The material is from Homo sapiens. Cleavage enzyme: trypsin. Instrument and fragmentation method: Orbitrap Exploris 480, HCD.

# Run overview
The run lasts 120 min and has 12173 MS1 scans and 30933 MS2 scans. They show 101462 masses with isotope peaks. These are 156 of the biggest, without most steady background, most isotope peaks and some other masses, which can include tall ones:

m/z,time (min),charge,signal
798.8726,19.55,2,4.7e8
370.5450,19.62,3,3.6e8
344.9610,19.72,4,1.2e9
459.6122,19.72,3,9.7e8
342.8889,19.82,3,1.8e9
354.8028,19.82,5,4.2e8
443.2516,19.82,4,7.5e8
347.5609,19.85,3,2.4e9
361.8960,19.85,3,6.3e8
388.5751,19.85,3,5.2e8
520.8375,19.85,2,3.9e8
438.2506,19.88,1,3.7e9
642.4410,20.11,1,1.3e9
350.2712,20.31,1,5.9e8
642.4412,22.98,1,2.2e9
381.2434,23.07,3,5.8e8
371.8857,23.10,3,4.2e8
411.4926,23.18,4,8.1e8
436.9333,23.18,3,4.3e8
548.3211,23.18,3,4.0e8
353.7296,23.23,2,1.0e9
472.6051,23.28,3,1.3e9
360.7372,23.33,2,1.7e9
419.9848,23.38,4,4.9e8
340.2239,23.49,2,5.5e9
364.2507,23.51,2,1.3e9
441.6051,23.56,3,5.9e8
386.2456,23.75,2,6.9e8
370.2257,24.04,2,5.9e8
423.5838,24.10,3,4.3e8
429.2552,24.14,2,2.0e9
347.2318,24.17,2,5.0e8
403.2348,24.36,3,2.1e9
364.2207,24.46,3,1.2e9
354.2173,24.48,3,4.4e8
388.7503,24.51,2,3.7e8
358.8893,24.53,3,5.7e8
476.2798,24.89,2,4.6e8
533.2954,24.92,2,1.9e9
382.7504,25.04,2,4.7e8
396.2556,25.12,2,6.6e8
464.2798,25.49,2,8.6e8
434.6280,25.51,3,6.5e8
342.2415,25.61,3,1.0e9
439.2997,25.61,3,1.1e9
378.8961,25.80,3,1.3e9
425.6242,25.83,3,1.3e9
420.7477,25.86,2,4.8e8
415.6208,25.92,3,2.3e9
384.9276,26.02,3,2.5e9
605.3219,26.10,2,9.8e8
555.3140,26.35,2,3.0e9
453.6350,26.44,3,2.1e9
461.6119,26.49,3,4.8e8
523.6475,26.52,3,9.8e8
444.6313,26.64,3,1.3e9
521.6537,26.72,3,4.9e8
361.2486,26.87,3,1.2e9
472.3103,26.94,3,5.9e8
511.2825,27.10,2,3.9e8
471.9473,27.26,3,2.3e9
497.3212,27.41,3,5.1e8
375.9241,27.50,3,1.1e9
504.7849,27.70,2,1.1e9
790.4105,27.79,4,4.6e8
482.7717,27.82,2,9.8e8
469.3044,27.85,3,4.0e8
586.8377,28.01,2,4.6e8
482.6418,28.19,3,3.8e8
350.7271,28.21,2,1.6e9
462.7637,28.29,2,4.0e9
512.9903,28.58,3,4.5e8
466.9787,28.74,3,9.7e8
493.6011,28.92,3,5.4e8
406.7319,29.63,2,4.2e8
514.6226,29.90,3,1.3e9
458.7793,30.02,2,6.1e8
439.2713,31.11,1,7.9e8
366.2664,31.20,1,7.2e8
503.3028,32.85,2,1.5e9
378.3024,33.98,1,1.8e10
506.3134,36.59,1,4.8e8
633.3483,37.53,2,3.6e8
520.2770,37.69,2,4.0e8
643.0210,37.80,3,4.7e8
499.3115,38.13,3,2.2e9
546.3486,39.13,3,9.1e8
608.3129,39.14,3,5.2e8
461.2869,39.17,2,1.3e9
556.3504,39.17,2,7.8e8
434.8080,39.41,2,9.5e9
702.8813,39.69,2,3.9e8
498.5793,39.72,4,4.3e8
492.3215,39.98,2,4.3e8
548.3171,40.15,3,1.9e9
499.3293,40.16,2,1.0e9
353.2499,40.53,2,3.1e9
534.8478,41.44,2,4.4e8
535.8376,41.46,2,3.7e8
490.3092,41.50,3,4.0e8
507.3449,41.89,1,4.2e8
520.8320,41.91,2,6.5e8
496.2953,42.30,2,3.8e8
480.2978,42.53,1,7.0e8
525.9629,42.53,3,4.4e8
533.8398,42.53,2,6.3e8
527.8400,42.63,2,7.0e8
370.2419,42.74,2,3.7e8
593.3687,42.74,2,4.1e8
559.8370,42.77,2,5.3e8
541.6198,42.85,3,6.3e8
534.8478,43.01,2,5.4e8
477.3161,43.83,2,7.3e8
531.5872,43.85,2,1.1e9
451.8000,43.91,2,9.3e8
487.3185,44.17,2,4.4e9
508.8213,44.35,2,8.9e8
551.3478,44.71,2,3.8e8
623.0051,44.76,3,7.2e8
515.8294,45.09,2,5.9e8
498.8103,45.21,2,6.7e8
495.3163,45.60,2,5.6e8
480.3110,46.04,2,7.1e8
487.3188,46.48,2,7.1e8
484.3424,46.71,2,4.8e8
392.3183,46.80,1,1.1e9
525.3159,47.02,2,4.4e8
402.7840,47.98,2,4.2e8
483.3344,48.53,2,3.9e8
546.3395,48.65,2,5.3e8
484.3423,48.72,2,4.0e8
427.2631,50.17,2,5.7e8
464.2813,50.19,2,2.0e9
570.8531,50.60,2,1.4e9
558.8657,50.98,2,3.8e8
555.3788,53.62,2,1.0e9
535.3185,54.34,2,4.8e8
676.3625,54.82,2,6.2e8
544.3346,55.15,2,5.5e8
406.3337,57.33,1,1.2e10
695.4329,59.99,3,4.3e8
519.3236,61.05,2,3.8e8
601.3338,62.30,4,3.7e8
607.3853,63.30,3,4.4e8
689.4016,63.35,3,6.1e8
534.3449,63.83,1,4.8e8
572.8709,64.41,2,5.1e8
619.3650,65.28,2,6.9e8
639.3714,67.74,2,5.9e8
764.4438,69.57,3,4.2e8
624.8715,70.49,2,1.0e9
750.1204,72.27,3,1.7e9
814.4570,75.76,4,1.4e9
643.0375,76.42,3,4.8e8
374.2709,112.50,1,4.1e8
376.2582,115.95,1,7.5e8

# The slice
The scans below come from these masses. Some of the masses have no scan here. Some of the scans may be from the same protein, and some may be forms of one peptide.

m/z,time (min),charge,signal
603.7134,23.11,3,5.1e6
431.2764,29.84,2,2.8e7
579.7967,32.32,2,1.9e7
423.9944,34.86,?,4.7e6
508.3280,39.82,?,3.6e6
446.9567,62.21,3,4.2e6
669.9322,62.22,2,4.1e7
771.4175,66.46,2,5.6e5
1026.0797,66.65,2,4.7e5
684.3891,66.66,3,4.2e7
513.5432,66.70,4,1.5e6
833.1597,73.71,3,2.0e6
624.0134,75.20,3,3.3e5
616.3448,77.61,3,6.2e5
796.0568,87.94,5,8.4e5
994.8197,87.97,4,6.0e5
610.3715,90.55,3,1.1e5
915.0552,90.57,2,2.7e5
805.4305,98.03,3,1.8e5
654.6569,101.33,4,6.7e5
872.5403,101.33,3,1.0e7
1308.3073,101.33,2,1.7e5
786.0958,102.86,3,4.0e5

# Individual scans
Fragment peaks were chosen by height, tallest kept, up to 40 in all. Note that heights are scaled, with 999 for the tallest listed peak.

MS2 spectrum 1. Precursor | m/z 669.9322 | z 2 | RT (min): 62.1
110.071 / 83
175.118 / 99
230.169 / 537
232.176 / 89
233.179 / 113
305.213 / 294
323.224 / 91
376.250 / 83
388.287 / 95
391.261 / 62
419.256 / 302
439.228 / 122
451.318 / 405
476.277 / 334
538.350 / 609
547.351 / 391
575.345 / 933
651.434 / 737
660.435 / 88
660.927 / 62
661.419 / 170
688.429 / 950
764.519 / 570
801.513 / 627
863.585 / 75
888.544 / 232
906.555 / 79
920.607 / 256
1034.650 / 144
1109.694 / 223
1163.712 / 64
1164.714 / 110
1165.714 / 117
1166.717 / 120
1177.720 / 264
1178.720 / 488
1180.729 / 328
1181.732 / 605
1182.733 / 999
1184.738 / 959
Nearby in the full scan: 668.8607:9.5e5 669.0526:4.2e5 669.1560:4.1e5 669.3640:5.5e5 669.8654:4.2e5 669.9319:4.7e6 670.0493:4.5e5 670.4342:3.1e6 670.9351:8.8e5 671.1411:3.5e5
Fragment ions: 305.21 is intact tag, 391.26 is a1, 419.26 is b1, 451.32 is y1, 476.28 is b2, 538.35 is y2, 547.35 is a3, 575.35 is b3, 651.43 is y3, 660.44 is a4, 660.93 is p-H2O^2, 661.42 is p-NH3^2, 688.43 is b4, 764.52 is y4, 801.51 is b5, 863.59 is y5, 888.54 is b6, 920.61 is y6
Candidate peptides:
1. [TMTpro]-NGVILSK[TMTpro] (confident)
From: Transgelin (TAGLN, Q01995)

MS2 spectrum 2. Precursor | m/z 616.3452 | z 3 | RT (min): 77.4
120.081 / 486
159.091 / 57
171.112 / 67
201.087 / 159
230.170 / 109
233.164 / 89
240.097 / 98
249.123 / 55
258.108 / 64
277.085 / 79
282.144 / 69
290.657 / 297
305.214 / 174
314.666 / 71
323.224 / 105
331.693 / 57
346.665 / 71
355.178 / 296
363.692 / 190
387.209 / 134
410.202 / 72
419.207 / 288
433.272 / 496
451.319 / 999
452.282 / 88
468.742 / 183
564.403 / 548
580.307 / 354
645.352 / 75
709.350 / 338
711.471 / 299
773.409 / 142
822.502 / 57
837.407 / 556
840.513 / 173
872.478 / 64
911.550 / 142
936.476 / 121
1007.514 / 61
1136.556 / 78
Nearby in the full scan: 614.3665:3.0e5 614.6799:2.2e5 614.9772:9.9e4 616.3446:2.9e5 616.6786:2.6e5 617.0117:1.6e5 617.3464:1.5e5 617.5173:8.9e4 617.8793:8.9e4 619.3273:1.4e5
Fragment ions: 120.08 is immonium F, 171.11 is internal VA, 201.09 is internal AQ[Deamidated], 240.10 is internal EQ-H2O, 258.11 is internal EQ, 277.09 is internal M[Oxidation]E, 305.21 is intact tag, 433.27 is b1, 451.32 is y1, 564.40 is y2, 580.31 is b2, 645.35 is b3-CH4SO, 709.35 is b3, 711.47 is y3, 773.41 is b4-CH4SO, 822.50 is y4-H2O, 837.41 is b4, 840.51 is y4, 872.48 is b5-CH4SO, 911.55 is y5, 936.48 is b5, 1007.51 is b6, 1136.56 is b7
Candidate peptides:
1. [TMTpro]-QM[Oxidation]EQVAQ[Deamidated]FLK[TMTpro] (confident)
From: Transgelin (TAGLN, Q01995)

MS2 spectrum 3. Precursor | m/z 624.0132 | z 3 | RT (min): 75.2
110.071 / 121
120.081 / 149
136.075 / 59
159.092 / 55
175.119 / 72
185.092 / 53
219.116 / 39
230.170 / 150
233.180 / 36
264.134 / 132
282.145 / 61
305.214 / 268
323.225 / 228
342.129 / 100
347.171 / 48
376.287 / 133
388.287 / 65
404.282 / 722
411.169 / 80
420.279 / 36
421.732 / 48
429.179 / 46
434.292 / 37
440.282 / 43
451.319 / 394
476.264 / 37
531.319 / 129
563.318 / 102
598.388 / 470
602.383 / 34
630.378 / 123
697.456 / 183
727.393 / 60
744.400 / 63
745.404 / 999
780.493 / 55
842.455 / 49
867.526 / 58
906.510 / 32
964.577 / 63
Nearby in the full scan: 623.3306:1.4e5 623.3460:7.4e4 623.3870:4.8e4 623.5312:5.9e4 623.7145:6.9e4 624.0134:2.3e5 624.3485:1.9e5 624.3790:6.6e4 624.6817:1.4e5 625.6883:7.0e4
Fragment ions: 120.08 is immonium F, 185.09 is internal PS, 264.13 is internal PPS-H2O, 282.15 is internal PPS, 305.21 is intact tag, 342.13 is internal PEN[Deamidated], 376.29 is a1, 404.28 is b1, 429.18 is internal PPSM[Oxidation], 434.29 is y1-NH3, 451.32 is y1, 531.32 is y7-CH4SO^2, 563.32 is y7^2, 598.39 is y2, 602.38 is a3, 630.38 is b3, 697.46 is y3, 727.39 is b4-H2O, 745.40 is b4, 780.49 is y4-CH4SO, 842.46 is b5, 867.53 is y5-CH4SO, 964.58 is y6-CH4SO
Candidate peptides:
1. [TMTpro]-VPEN[Deamidated]PPSM[Oxidation]VFK[TMTpro] (likely)
2. [TMTpro]-VPEN[Deamidated]PP[Oxidation]SMVFK[TMTpro] (unlikely)
Same sequence; the site is what is uncertain.
From: Transgelin (TAGLN, Q01995)

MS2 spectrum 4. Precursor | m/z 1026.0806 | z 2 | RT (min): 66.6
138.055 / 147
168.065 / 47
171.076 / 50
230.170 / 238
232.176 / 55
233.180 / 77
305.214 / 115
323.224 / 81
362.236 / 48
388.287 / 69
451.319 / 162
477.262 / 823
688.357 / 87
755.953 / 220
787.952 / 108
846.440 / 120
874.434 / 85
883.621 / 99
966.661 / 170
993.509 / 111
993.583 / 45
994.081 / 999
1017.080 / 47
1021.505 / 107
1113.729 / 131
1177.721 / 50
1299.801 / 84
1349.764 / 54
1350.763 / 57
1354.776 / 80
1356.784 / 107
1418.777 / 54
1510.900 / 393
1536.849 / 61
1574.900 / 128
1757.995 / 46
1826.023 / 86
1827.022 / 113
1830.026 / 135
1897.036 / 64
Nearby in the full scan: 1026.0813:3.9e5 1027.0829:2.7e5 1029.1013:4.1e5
Fragment ions: 305.21 is intact tag, 362.24 is b1, 451.32 is y1, 477.26 is b2, 688.36 is b4, 755.95 is y7-CH4SO^2, 787.95 is y7^2, 846.44 is a5, 874.43 is b5, 883.62 is y2, 966.66 is y3-CH4SO, 993.51 is a6, 994.08 is p-CH4SO^2, 1017.08 is p-H2O^2, 1021.51 is b6, 1113.73 is y4-CH4SO, 1177.72 is y4, 1299.80 is y5-CH4SO, 1510.90 is y7-CH4SO, 1536.85 is b8-CH4SO, 1574.90 is y7
Candidate peptides:
1. [TMTpro]-GDPNWFM[Oxidation]K[TMTpro]K[TMTpro] (confident)
From: Transgelin (TAGLN, Q01995)

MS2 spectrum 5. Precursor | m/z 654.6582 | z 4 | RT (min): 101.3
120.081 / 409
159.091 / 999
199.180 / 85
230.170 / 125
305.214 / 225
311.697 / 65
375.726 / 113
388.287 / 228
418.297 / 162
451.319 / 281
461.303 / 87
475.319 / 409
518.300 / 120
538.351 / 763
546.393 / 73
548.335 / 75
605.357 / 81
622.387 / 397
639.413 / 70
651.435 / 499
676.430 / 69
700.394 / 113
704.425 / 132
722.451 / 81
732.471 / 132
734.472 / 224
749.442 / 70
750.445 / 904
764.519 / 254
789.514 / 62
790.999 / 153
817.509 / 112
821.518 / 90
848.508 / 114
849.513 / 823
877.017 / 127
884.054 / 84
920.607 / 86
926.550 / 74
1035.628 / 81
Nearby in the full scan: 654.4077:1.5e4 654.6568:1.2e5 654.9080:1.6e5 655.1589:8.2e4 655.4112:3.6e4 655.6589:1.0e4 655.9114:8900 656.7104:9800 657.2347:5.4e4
Compared with scan 1, this peptide measures about 1276.75 Da heavier. Shared peaks include scan 1's y1, y2, y3, y4 and y6.
Fragment ions: 120.08 is immonium F, 159.09 is immonium W, 305.21 is intact tag, 418.30 is b1, 451.32 is y1, 475.32 is b2, 538.35 is y2, 546.39 is internal LK[TMTpro], 548.34 is internal K[TMTpro]N[Deamidated], 605.36 is internal K[TMTpro]N[Deamidated]G, 622.39 is b3, 651.44 is y3, 704.43 is internal K[TMTpro]N[Deamidated]GV, 722.45 is a4, 732.47 is internal WLK[TMTpro], 734.47 is y8^2, 750.45 is b4, 764.52 is y4, 791.00 is b8^2, 821.52 is a5, 848.51 is b9^2, 849.51 is b5, 877.02 is b10^2, 884.05 is y10^2, 920.61 is y6, 926.55 is b11^2, 1035.63 is y7
Candidate peptides:
1. [TMTpro]-LGFQVWLK[TMTpro]N[Deamidated]GVILSK[TMTpro] (confident)
From: Transgelin (TAGLN, Q01995)

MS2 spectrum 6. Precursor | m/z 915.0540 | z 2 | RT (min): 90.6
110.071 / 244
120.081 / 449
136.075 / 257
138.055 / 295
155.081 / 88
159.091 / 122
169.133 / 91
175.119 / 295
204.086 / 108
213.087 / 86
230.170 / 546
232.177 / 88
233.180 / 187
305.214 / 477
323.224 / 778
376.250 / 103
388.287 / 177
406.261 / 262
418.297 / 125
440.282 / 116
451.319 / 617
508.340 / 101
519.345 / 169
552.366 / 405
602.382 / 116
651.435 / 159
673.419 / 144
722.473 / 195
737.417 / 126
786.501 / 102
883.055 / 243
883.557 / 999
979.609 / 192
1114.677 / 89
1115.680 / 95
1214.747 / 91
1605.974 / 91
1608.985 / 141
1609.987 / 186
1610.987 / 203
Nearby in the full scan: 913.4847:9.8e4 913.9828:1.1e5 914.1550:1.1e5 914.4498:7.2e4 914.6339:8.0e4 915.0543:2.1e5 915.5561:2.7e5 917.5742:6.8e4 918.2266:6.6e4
Fragment ions: 305.21 is intact tag, 406.26 is b1, 451.32 is y1, 519.35 is b2, 552.37 is y2, 602.38 is b3-CH4SO, 651.44 is y3, 673.42 is b4-CH4SO, 722.47 is y4, 737.42 is b4, 786.50 is b5-CH4SO, 883.06 is p-CH4SO^2, 979.61 is y7, 1114.68 is b9-CH4SO, 1115.68 is b9-CH4SO iso1
Candidate peptides:
1. [TMTpro]-TLM[Oxidation]ALGSLAVTK[TMTpro] (confident)
From: Transgelin (TAGLN, Q01995)

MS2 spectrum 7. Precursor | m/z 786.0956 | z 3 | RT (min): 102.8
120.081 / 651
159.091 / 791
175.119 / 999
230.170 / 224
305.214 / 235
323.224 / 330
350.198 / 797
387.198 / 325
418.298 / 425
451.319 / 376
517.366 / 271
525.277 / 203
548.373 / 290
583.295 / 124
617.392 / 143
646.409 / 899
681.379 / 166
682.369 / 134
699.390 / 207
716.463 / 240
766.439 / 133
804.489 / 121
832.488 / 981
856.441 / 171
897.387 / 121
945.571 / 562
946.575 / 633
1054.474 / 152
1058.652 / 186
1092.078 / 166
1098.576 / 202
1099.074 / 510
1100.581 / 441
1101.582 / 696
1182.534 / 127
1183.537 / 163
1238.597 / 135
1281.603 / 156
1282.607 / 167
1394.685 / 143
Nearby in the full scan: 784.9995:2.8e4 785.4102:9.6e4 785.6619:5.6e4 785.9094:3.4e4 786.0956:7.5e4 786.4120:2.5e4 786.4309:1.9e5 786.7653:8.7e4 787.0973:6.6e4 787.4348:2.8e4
Fragment ions: 159.09 is immonium W, 175.12 is y1, 305.21 is intact tag, 350.20 is y6^2, 387.20 is y3, 418.30 is b1, 517.37 is b2, 525.28 is internal PDVGR, 583.30 is y5-NH3, 646.41 is b3, 681.38 is y6-H2O, 682.37 is y6-NH3, 699.39 is y6, 804.49 is a4, 832.49 is b4, 945.57 is b5, 946.58 is b5 iso1, 1054.47 is y10-NH3, 1058.65 is b6, 1182.53 is y11-NH3, 1183.54 is y11-NH3 iso1, 1281.60 is y12-NH3, 1282.61 is y12-NH3 iso1, 1394.69 is y13-NH3
Candidate peptides:
1. [TMTpro]-LVEWIIVQCGPDVGRPDR (confident)
From: Transgelin (TAGLN, Q01995)

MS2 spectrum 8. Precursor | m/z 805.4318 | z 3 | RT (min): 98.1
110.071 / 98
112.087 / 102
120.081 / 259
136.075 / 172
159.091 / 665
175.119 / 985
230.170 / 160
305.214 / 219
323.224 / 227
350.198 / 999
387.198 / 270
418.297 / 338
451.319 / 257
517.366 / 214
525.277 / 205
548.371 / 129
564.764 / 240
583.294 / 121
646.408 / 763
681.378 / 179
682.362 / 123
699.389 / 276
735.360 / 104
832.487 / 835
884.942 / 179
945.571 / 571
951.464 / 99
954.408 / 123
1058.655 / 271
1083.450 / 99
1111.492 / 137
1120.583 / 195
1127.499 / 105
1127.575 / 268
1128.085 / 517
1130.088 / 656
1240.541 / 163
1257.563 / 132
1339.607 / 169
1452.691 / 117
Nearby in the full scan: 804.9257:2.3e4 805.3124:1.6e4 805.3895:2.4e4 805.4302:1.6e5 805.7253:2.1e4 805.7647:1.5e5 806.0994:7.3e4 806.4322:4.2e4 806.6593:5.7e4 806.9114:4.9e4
Compared with scan 7, the neutral mass is about 58.01 Da heavier. The peaks in common include scan 7's b3, b4, b5, b6, y1, y3, y6 and y6^2.
Fragment ions: 112.09 is immonium R-NH3, 159.09 is immonium W, 175.12 is y1, 305.21 is intact tag, 350.20 is y6^2, 387.20 is y3, 418.30 is b1, 517.37 is b2, 525.28 is internal PDVGR, 564.76 is y10^2, 583.29 is y5-NH3, 646.41 is b3, 681.38 is y6-H2O, 682.36 is y6-NH3, 699.39 is y6, 735.36 is y13^2, 832.49 is b4, 884.94 is y15^2, 945.57 is b5, 951.46 is y9-NH3, 1058.66 is b6, 1111.49 is y10-NH3, 1120.58 is b17^2, 1240.54 is y11-NH3, 1257.56 is y11, 1339.61 is y12-NH3, 1452.69 is y13-NH3
Candidate peptides:
1. [TMTpro]-LVEWIIVQ[Deamidated]C[Carbamidomethyl]GPDVGRPDR (confident)
From: Transgelin (TAGLN, Q01995)

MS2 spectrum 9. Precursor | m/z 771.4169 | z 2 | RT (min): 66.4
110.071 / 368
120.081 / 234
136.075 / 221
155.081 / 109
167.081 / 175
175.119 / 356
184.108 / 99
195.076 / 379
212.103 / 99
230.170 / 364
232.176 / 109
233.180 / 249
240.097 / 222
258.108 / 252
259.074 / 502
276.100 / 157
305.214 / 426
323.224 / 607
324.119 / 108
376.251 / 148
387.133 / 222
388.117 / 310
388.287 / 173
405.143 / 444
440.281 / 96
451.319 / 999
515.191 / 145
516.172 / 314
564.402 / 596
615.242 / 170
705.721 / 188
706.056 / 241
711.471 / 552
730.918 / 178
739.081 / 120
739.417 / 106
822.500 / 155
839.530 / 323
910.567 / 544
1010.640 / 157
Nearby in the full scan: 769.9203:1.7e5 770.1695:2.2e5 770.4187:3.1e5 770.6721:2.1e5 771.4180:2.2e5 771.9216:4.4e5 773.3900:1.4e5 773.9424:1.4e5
Compared with scan 2, this peptide measures about 305.19 Da lighter. Recurring here: that scan's y1, y2 and y3.
Fragment ions: 120.08 is immonium F, 212.10 is b2-CH4SO, 240.10 is internal EQ-H2O, 258.11 is internal EQ, 259.07 is b2-NH3, 276.10 is b2, 305.21 is intact tag, 387.13 is b3-H2O, 388.12 is b3-NH3, 405.14 is b3, 451.32 is y1, 515.19 is b4-H2O, 516.17 is b4-NH3, 564.40 is y2, 615.24 is b5-NH3, 711.47 is y3, 739.42 is p-CH4SO^2, 822.50 is y4-NH3, 839.53 is y4, 910.57 is y5
Candidate peptides:
1. QM[Oxidation]EQVAQFLK[TMTpro] (confident)
From: Transgelin (TAGLN, Q01995)

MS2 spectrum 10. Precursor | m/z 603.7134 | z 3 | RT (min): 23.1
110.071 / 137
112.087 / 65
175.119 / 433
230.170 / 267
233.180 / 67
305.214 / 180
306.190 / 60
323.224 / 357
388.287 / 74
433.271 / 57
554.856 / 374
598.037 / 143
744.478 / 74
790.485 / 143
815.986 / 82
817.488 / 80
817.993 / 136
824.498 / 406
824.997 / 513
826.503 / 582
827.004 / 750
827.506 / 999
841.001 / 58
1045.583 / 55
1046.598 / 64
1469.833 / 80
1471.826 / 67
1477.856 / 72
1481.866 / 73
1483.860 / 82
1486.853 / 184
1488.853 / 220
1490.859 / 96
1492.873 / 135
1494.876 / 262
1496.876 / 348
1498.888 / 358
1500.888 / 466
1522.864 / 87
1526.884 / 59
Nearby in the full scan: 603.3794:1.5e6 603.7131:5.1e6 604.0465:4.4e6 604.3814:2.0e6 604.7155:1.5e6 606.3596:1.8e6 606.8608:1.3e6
Fragment ions: 110.07 is immonium H, 112.09 is immonium R-NH3, 175.12 is y1, 305.21 is intact tag, 598.04 is p-NH3^3, 744.48 is y3
Candidate peptides:
1. [TMTpro]-K[TMTpro]AQEHK[TMTpro]R (probable)
From: Transgelin (TAGLN, Q01995)

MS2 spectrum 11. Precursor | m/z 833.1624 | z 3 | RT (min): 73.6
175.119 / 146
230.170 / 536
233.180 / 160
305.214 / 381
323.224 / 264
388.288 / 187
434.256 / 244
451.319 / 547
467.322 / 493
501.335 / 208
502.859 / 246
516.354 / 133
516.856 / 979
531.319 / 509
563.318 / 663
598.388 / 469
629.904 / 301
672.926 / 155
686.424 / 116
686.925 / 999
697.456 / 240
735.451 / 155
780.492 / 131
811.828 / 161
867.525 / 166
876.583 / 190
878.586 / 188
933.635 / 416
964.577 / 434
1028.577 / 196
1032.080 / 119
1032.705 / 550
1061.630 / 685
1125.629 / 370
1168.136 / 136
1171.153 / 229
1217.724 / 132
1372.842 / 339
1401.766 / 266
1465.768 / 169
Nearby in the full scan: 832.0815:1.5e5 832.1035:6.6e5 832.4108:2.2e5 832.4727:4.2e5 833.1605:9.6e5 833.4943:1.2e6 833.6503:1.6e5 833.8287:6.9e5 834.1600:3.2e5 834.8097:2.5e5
Fragment ions: 305.21 is intact tag, 451.32 is y1, 467.32 is b3^2, 501.34 is b2, 516.86 is b4^2, 531.32 is y7-CH4SO^2, 563.32 is y7^2, 598.39 is y2, 629.90 is b6^2, 686.93 is b7^2, 697.46 is y3, 735.45 is b8^2, 780.49 is y4-CH4SO, 811.83 is p-CH4SO^3, 867.53 is y5-CH4SO, 933.64 is b3, 964.58 is y6-CH4SO, 1028.58 is y6, 1032.71 is b4, 1061.63 is y7-CH4SO, 1125.63 is y7, 1372.84 is b7, 1401.77 is y10-CH4SO, 1465.77 is y10
Candidate peptides:
1. [TMTpro]-PVK[TMTpro]VPENPPSM[Oxidation]VFK[TMTpro] (likely)
2. [TMTpro]-PVK[TMTpro]VPENPP[Oxidation]SMVFK[TMTpro] (unlikely)
Same sequence; the site is what is uncertain.
From: Transgelin (TAGLN, Q01995)

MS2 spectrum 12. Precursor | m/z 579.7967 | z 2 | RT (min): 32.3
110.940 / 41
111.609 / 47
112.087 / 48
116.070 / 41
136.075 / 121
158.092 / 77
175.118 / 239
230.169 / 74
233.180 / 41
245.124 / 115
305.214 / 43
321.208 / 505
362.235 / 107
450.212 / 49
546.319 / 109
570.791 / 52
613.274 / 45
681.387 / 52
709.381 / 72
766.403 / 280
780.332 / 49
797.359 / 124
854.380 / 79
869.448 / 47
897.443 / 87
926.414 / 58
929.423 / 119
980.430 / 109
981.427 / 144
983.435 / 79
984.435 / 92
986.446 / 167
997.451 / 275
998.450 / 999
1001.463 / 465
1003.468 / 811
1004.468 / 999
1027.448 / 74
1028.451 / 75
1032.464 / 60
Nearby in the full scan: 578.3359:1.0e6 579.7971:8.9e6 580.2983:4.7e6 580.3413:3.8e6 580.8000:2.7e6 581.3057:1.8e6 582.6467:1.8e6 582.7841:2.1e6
Fragment ions: 112.09 is immonium R-NH3, 136.08 is immonium Y, 158.09 is y1-NH3, 175.12 is y1, 245.12 is y2-NH3, 305.21 is intact tag, 362.24 is b1, 450.21 is y4, 546.32 is b3, 570.79 is p-H2O^2, 613.27 is y5, 681.39 is a4, 709.38 is b4, 766.40 is b5, 780.33 is y7-NH3, 797.36 is y7, 869.45 is a6, 897.44 is b6
Candidate peptides:
1. [TMTpro]-GPSYGMSR (confident)
From: Transgelin (TAGLN, Q01995)

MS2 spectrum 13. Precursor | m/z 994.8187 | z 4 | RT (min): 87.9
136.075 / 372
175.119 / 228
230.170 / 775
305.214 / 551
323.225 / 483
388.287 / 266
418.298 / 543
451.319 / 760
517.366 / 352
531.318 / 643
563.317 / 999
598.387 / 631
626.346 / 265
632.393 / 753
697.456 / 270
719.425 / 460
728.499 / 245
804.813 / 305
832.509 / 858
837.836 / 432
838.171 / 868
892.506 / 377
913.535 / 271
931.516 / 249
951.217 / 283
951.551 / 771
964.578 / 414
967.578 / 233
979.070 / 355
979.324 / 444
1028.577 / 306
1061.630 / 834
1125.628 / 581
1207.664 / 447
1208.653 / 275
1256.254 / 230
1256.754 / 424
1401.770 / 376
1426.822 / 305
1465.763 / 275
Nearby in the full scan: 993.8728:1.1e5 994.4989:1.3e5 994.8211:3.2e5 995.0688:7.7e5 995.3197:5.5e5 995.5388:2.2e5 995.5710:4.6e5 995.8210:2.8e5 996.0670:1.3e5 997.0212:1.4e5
Fragment ions: 136.08 is immonium Y, 305.21 is intact tag, 418.30 is b1, 451.32 is y1, 517.37 is b2, 531.32 is y7-CH4SO^2, 563.32 is y7^2, 598.39 is y2, 632.39 is b3, 697.46 is y3, 719.43 is b4, 728.50 is internal PVK[TMTpro]V, 804.81 is b14^3, 832.51 is b5, 837.84 is b15^3, 838.17 is b15^3 iso1, 892.51 is b11^2, 931.52 is y5, 951.22 is b18^3, 951.55 is b18^3 iso1, 964.58 is y6-CH4SO, 1028.58 is y6, 1061.63 is y7-CH4SO, 1125.63 is y7, 1256.25 is b15^2, 1256.75 is b15^2 iso1, 1401.77 is y10-CH4SO, 1465.76 is y10
Candidate peptides:
1. [TMTpro]-LVN[Deamidated]SLYPDGSK[TMTpro]PVK[TMTpro]VPENPPSM[Oxidation]VFK[TMTpro] (probable)
2. [TMTpro]-LVN[Deamidated]SLYPDGSK[TMTpro]PVK[TMTpro]VPENPP[Oxidation]SMVFK[TMTpro] (unlikely)
Same sequence; the site is what is uncertain.
From: Transgelin (TAGLN, Q01995)

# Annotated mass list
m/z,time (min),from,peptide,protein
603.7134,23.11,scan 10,[TMTpro]-K[TMTpro]AQEHK[TMTpro]R,TAGLN
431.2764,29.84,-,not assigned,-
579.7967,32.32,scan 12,[TMTpro]-GPSYGMSR,TAGLN
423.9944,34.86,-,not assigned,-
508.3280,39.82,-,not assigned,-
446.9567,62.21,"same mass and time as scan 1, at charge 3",[TMTpro]-NGVILSK[TMTpro],TAGLN
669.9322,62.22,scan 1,[TMTpro]-NGVILSK[TMTpro],TAGLN
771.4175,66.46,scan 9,QM[Oxidation]EQVAQFLK[TMTpro],TAGLN
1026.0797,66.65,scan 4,[TMTpro]-GDPNWFM[Oxidation]K[TMTpro]K[TMTpro],TAGLN
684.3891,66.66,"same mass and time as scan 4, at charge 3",[TMTpro]-GDPNWFM[Oxidation]K[TMTpro]K[TMTpro],TAGLN
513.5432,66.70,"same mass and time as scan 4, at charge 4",[TMTpro]-GDPNWFM[Oxidation]K[TMTpro]K[TMTpro],TAGLN
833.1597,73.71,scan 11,[TMTpro]-PVK[TMTpro]VPENPPSM[Oxidation]VFK[TMTpro] (site uncertain),TAGLN
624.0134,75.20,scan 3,[TMTpro]-VPEN[Deamidated]PPSM[Oxidation]VFK[TMTpro] (site uncertain),TAGLN
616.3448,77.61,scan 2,[TMTpro]-QM[Oxidation]EQVAQ[Deamidated]FLK[TMTpro],TAGLN
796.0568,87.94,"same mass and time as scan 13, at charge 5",[TMTpro]-LVN[Deamidated]SLYPDGSK[TMTpro]PVK[TMTpro]VPENPPSM[Oxidation]VFK[TMTpro] (site uncertain),TAGLN
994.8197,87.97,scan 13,[TMTpro]-LVN[Deamidated]SLYPDGSK[TMTpro]PVK[TMTpro]VPENPPSM[Oxidation]VFK[TMTpro] (site uncertain),TAGLN
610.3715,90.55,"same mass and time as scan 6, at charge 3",[TMTpro]-TLM[Oxidation]ALGSLAVTK[TMTpro],TAGLN
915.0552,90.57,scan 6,[TMTpro]-TLM[Oxidation]ALGSLAVTK[TMTpro],TAGLN
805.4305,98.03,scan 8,[TMTpro]-LVEWIIVQ[Deamidated]C[Carbamidomethyl]GPDVGRPDR,TAGLN
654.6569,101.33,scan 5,[TMTpro]-LGFQVWLK[TMTpro]N[Deamidated]GVILSK[TMTpro],TAGLN
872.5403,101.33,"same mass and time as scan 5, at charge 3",[TMTpro]-LGFQVWLK[TMTpro]N[Deamidated]GVILSK[TMTpro],TAGLN
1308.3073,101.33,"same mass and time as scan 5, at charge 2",[TMTpro]-LGFQVWLK[TMTpro]N[Deamidated]GVILSK[TMTpro],TAGLN
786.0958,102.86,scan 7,[TMTpro]-LVEWIIVQCGPDVGRPDR,TAGLN

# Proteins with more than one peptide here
- Scans 1, 2, 3, 4, 5, 6, 7, 8, 9, 10, 11, 12 and 13: 11 peptides of Transgelin (TAGLN, Q01995). These scans cover residues 5-12, 30-47, 50-99, 129-140 and 147-161 of its 201 residues.